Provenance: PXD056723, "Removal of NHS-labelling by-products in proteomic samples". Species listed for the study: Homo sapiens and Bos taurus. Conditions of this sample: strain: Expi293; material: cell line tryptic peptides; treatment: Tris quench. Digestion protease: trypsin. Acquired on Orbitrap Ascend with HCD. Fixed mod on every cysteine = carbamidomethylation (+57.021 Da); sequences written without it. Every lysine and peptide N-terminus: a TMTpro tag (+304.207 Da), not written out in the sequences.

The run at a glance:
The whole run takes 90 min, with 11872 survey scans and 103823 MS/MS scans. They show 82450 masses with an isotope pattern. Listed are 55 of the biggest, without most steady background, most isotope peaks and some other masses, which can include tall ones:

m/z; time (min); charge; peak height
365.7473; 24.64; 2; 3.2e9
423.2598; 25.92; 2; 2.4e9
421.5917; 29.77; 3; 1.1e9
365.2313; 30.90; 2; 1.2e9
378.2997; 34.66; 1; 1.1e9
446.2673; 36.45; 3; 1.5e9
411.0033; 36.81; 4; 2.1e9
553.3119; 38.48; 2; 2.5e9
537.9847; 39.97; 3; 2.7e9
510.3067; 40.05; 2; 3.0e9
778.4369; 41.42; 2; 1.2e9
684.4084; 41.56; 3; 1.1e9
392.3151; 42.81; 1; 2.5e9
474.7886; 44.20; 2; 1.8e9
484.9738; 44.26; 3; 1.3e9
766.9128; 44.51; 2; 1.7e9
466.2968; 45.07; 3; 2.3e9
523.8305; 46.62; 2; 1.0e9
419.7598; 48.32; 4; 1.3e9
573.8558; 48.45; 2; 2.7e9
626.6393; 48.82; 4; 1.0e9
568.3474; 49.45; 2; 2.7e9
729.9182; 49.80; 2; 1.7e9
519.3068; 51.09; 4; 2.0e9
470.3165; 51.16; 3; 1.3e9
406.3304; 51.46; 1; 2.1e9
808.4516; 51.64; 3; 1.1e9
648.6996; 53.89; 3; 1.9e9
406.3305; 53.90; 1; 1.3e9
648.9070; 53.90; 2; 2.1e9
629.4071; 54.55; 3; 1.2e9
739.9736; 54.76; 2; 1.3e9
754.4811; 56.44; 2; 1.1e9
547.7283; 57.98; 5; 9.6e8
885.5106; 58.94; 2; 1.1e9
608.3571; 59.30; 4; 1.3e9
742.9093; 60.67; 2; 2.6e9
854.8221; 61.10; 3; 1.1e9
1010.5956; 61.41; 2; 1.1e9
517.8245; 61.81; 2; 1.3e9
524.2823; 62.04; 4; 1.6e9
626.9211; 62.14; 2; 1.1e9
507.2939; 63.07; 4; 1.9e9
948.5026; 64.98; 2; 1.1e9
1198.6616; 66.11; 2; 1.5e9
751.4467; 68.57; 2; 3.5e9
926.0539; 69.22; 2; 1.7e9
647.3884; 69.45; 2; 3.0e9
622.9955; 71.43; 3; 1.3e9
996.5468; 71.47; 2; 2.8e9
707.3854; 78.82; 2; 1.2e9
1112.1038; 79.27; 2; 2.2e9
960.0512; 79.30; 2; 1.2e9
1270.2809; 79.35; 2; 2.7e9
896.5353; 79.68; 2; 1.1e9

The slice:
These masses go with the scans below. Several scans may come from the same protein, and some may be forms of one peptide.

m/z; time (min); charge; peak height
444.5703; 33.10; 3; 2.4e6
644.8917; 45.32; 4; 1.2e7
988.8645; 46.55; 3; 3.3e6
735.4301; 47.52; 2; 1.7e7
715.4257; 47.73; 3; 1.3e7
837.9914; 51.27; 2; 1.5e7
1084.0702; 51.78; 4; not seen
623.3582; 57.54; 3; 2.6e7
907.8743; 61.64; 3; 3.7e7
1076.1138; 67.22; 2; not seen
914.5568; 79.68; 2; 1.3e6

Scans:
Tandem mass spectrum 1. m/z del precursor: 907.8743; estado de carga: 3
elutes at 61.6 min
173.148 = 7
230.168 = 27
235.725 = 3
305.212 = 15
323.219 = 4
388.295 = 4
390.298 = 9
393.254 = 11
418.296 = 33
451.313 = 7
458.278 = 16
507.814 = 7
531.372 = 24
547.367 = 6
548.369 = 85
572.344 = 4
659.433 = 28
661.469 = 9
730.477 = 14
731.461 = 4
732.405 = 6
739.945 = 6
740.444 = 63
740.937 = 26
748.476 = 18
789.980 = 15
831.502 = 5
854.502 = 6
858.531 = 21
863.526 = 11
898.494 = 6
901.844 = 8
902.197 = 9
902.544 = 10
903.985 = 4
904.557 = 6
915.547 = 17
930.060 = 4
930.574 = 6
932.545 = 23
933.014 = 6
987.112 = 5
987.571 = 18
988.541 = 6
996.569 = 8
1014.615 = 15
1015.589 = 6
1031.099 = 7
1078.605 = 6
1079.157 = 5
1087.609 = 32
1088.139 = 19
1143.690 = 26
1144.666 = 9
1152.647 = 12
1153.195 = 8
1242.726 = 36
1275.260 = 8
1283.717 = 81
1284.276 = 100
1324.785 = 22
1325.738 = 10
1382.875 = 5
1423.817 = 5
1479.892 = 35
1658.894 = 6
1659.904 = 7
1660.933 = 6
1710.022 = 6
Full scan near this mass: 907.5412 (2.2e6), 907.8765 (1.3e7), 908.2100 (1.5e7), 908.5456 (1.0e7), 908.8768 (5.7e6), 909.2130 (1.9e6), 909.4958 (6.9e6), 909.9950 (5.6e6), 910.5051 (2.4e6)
Top hit: LLQAQGVEVPSKDSLPK [very high, 99%]
Source protein: Eukaryotic translation initiation factor 5B (EIF5B, O60841)
Peaks accounted for: 548.37 (y2+), 740.44 (y8++), 1242.73 (b9+), 1479.89 (y8+), 418.30 (b1+), 1087.61 (y15-NH3++), 659.43 (b3+), 531.37 (b2+), 932.55 (y12++), 858.53 (b5+), 987.57 (b13++), 748.48 (y4+), 915.55 (b6+), 789.98 (y9++), 1014.62 (b7+), 305.21 (whole tag), 730.48 (b4+), 1152.65 (y16++), 863.53 (y5+), 390.30 (a1+), 902.20 (prec-NH3+++), 996.57 (y13++), 451.31 (y1+), 1031.10 (b14++), 854.50 (y10++), 1078.61 (b15-H2O++), 731.46 (y4-NH3+), 930.06 (b12++)

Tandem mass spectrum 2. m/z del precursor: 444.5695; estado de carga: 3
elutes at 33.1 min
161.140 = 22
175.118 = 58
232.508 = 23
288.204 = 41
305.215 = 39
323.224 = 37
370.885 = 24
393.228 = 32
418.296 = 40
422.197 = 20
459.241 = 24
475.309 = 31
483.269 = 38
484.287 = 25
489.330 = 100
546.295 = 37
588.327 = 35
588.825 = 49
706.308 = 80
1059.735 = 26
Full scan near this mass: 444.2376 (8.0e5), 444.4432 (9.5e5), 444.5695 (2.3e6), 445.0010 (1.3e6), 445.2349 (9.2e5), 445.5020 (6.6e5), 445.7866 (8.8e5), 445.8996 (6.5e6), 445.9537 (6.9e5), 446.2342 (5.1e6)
Top hit: LAHCEELR [very high, 99%]
Source protein: Eukaryotic translation initiation factor 5B (EIF5B, O60841)
Peaks accounted for: 489.33 (b2+), 706.31 (y5+), 175.12 (y1+), 288.20 (y2+), 418.30 (b1+), 305.22 (whole tag), 546.30 (y4+), 422.20 (y6++)

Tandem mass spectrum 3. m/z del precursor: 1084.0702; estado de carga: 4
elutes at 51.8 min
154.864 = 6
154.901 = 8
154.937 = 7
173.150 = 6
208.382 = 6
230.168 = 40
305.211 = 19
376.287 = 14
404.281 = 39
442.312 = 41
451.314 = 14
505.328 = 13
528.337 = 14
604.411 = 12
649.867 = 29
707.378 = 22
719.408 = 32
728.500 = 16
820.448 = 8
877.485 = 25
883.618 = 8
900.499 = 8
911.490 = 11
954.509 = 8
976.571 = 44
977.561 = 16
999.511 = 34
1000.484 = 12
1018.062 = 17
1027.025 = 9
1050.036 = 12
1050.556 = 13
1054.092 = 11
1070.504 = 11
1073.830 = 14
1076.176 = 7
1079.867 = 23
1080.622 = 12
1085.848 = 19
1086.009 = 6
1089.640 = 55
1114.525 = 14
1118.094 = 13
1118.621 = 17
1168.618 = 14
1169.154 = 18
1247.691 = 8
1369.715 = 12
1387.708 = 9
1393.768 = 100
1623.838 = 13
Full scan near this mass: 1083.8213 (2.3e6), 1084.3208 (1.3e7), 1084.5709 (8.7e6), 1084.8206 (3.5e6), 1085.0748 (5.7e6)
Top hit: VTVDTGVIPASEEKAETPTAAEDDNEGDKK [high, 90%]
Source protein: Eukaryotic translation initiation factor 5B (EIF5B, O60841)
Peaks accounted for: 1089.64 (b8+), 442.31 (y2++), 404.28 (b1+), 999.51 (y13++), 877.49 (b6+), 305.21 (whole tag), 528.34 (y4++), 451.31 (y1+), 376.29 (a1+), 505.33 (b2+), 1050.04 (y14++), 883.62 (y2+)

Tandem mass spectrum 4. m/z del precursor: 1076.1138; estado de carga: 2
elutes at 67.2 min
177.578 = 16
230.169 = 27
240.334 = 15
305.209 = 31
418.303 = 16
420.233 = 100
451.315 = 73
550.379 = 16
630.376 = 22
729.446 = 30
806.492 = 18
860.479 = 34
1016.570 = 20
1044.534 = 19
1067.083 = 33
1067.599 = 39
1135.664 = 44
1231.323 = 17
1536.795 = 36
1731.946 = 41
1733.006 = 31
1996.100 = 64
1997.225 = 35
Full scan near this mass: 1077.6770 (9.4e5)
Top hit: DPIVMGVTVEAGQVK [very high, 99%]
Source protein: Eukaryotic translation initiation factor 5B (EIF5B, O60841)
Peaks accounted for: 420.23 (b1+), 451.32 (y1+), 1135.66 (y8+), 1067.60 (prec-NH3++), 860.48 (b5+), 729.45 (b4+), 630.38 (b3+), 1016.57 (b7+), 806.49 (y5+), 550.38 (y2+)

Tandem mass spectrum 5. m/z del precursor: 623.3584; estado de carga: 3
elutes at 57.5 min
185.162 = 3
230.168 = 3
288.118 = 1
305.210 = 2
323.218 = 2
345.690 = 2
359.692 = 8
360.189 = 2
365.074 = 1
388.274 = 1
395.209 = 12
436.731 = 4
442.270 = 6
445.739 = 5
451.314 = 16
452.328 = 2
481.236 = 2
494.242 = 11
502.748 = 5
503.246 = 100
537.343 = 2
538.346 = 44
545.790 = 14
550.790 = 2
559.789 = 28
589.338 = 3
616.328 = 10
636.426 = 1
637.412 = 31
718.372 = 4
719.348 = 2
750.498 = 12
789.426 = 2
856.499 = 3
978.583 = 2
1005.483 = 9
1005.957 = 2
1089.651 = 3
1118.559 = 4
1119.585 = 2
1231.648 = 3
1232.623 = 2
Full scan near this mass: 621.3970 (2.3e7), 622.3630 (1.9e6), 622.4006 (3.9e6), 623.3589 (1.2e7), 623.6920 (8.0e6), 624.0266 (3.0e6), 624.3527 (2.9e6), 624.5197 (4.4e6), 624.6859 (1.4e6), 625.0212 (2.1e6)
Top hit: HFEATDILVSK [very high, 99%]
Source protein: Eukaryotic translation initiation factor 5B (EIF5B, O60841)
Peaks accounted for: 503.25 (b6++), 538.35 (y2+), 637.41 (y3+), 559.79 (b7++), 451.31 (y1+), 750.50 (y4+), 395.21 (b4++), 494.24 (b6-H2O++), 616.33 (b8++), 1005.48 (b6+), 359.69 (b3++), 442.27 (b1+), 445.74 (b5++), 718.37 (b3+), 1118.56 (b7+), 436.73 (b5-H2O++), 589.34 (b2+), 1231.65 (b8+), 305.21 (whole tag), 550.79 (b7-H2O++), 288.12 (internal ATD)

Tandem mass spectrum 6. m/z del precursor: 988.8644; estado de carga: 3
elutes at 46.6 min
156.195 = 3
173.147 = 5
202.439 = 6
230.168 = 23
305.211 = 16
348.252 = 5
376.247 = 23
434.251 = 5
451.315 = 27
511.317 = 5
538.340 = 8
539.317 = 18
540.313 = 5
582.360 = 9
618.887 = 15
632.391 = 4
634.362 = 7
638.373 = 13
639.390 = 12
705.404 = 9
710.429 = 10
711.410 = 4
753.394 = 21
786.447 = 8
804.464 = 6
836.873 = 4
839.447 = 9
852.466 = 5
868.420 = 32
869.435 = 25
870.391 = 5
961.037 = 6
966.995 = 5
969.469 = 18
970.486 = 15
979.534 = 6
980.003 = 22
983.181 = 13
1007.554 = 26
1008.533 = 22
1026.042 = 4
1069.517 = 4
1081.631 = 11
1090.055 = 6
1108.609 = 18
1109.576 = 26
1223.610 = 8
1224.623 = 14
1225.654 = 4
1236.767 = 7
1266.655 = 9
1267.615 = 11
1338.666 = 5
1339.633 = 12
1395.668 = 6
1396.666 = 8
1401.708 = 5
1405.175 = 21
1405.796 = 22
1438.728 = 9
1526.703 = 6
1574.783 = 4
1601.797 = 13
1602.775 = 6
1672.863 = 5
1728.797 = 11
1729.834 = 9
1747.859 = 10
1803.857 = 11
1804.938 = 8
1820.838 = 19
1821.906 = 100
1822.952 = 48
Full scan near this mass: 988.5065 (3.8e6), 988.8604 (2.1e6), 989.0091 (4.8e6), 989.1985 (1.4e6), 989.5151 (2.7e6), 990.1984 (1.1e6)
Top hit: ETVAVKPTENNEEEFTSK [high, 90%]
Source protein: Eukaryotic translation initiation factor 5B (EIF5B, O60841)
Peaks accounted for: 451.32 (y1+), 305.21 (whole tag), 618.89 (b6++), 983.18 (prec-NH3+++), 639.39 (y3+), 1728.80 (y12+), 705.40 (b4+), 786.45 (y4+), 538.34 (y2+), 1236.77 (b6+), 634.36 (b3+), 961.04 (b12++), 804.46 (b5+), 1090.06 (b14++), 434.25 (b1+)

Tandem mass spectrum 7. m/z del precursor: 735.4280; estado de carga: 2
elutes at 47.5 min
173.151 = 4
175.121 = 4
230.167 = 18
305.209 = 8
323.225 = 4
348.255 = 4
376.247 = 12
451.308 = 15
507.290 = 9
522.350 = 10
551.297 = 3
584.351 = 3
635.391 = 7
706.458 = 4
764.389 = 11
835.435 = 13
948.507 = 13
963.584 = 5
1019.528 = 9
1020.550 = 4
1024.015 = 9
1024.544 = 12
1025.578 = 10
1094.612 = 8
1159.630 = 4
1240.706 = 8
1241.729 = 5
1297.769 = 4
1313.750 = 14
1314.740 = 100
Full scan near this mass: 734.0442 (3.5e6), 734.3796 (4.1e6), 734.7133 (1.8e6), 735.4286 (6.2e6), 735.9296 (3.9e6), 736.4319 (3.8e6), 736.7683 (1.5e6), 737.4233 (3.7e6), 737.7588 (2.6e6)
Top hit: AMQEALAK [very high, 99%]
Source protein: Eukaryotic translation initiation factor 5B (EIF5B, O60841)
Peaks accounted for: 451.31 (y1+), 835.44 (b5+), 948.51 (b6+), 376.25 (b1+), 764.39 (b4+), 522.35 (y2+), 507.29 (b2+), 1019.53 (b7+), 1094.61 (y7+), 963.58 (y6+), 348.26 (a1+)

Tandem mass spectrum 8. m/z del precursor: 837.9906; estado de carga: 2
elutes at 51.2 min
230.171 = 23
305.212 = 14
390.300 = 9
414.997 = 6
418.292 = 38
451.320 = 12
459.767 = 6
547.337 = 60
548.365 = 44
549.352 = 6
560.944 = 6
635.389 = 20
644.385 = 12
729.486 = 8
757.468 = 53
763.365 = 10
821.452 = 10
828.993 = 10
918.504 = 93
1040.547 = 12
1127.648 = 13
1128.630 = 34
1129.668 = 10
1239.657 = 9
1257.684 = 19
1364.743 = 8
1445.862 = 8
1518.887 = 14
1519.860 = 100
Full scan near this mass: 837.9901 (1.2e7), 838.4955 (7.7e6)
Top hit: IEPIPGESPK [very high, 99%]
Source protein: Eukaryotic translation initiation factor 5B (EIF5B, O60841)
Peaks accounted for: 918.50 (y6+), 547.34 (b2+), 757.47 (b4+), 548.37 (y2+), 418.29 (b1+), 1128.63 (y8+), 635.39 (y3+), 1257.68 (y9+), 305.21 (whole tag), 644.39 (b3+), 451.32 (y1+), 828.99 (prec-H2O++), 821.45 (y5+), 1239.66 (y9-H2O+), 390.30 (a1+), 459.77 (y6++)

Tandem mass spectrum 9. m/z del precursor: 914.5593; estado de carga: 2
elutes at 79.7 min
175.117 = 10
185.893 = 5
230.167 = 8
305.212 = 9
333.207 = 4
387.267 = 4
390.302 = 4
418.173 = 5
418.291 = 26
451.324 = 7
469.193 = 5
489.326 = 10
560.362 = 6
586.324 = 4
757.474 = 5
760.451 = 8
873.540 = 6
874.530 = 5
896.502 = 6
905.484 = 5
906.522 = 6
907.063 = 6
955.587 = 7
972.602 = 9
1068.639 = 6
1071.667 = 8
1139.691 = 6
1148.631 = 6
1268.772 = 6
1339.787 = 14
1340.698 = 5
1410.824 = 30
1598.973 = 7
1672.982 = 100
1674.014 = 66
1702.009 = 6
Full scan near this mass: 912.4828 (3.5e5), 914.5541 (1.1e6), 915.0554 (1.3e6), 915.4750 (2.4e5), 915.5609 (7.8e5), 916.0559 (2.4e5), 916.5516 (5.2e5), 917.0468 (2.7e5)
Top hit: IAAEALVVLQELVR [very high, 99%]
Source protein: Cullin-associated NEDD8-dissociated protein 2 (CAND2, O75155)
Peaks accounted for: 1410.82 (y13+), 418.29 (b1+), 1339.79 (y12+), 175.12 (y1+), 489.33 (b2+), 305.21 (whole tag), 972.60 (b7+), 760.45 (b5+), 1071.67 (b8+), 955.59 (y8+), 1268.77 (y11+), 1139.69 (y10+), 560.36 (b3+), 873.54 (b6+), 390.30 (a1+), 387.27 (y3+)

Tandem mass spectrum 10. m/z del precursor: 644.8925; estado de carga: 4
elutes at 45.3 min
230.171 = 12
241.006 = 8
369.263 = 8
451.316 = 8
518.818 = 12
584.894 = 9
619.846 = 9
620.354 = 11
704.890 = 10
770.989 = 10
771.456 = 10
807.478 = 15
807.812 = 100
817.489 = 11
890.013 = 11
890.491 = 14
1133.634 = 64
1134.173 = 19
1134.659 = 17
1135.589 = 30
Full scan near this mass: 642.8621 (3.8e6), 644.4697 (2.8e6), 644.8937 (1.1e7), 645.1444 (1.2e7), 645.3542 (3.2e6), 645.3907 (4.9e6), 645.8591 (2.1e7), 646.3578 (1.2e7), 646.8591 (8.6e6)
Top hit: KSPDSDVAATLKK [high, 90%]
Source protein: Eukaryotic translation initiation factor 5B (EIF5B, O60841)
Peaks accounted for: 518.82 (b4++), 770.99 (y9++), 704.89 (b8++), 584.89 (y5++), 619.85 (b6++), 451.32 (y1+), 369.26 (b1++)

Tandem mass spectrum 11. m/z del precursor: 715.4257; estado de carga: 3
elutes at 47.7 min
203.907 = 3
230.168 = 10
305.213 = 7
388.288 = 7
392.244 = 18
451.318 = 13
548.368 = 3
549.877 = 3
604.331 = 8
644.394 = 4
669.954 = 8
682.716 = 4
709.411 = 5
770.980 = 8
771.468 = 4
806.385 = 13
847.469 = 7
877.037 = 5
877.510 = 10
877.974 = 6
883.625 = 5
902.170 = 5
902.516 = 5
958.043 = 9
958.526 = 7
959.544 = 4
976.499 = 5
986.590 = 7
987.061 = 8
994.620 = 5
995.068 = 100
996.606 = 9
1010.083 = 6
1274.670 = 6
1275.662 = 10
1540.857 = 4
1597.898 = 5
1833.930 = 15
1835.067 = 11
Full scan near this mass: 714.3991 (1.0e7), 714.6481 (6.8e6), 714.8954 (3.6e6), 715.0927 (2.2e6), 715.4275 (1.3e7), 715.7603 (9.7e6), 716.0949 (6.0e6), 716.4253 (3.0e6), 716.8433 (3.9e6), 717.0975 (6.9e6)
Top hit: SPDSDVAATLKK [very high, 99%]
Source protein: Eukaryotic translation initiation factor 5B (EIF5B, O60841)
Peaks accounted for: 392.24 (b1+), 451.32 (y1+), 806.39 (b5+), 770.98 (y9++), 669.95 (y7++), 604.33 (b3+), 305.21 (whole tag), 847.47 (b11++), 877.04 (y11++), 976.50 (b7+), 883.63 (y2+)

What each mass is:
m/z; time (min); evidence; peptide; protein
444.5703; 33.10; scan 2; LAHCEELR; EIF5B
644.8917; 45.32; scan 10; KSPDSDVAATLKK; EIF5B
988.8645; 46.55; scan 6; ETVAVKPTENNEEEFTSK; EIF5B
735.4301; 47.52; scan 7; AMQEALAK; EIF5B
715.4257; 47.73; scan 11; SPDSDVAATLKK; EIF5B
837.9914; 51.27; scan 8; IEPIPGESPK; EIF5B
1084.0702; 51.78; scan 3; VTVDTGVIPASEEKAETPTAAEDDNEGDKK; EIF5B
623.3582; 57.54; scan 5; HFEATDILVSK; EIF5B
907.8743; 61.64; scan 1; LLQAQGVEVPSKDSLPK; EIF5B
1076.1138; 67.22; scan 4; DPIVMGVTVEAGQVK; EIF5B
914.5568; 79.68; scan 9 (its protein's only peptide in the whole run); IAAEALVVLQELVR; CAND2 (rests on one peptide)

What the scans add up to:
- Scans 1, 2, 3, 4, 5, 6, 7, 8, 10 and 11: 10 peptides of Eukaryotic translation initiation factor 5B (EIF5B, O60841). These scans cover residues 77-94, 285-314, 343-350, 425-441, 766-778, 850-857, 1106-1120, 1161-1170 and 1175-1185 of its 1220 residues.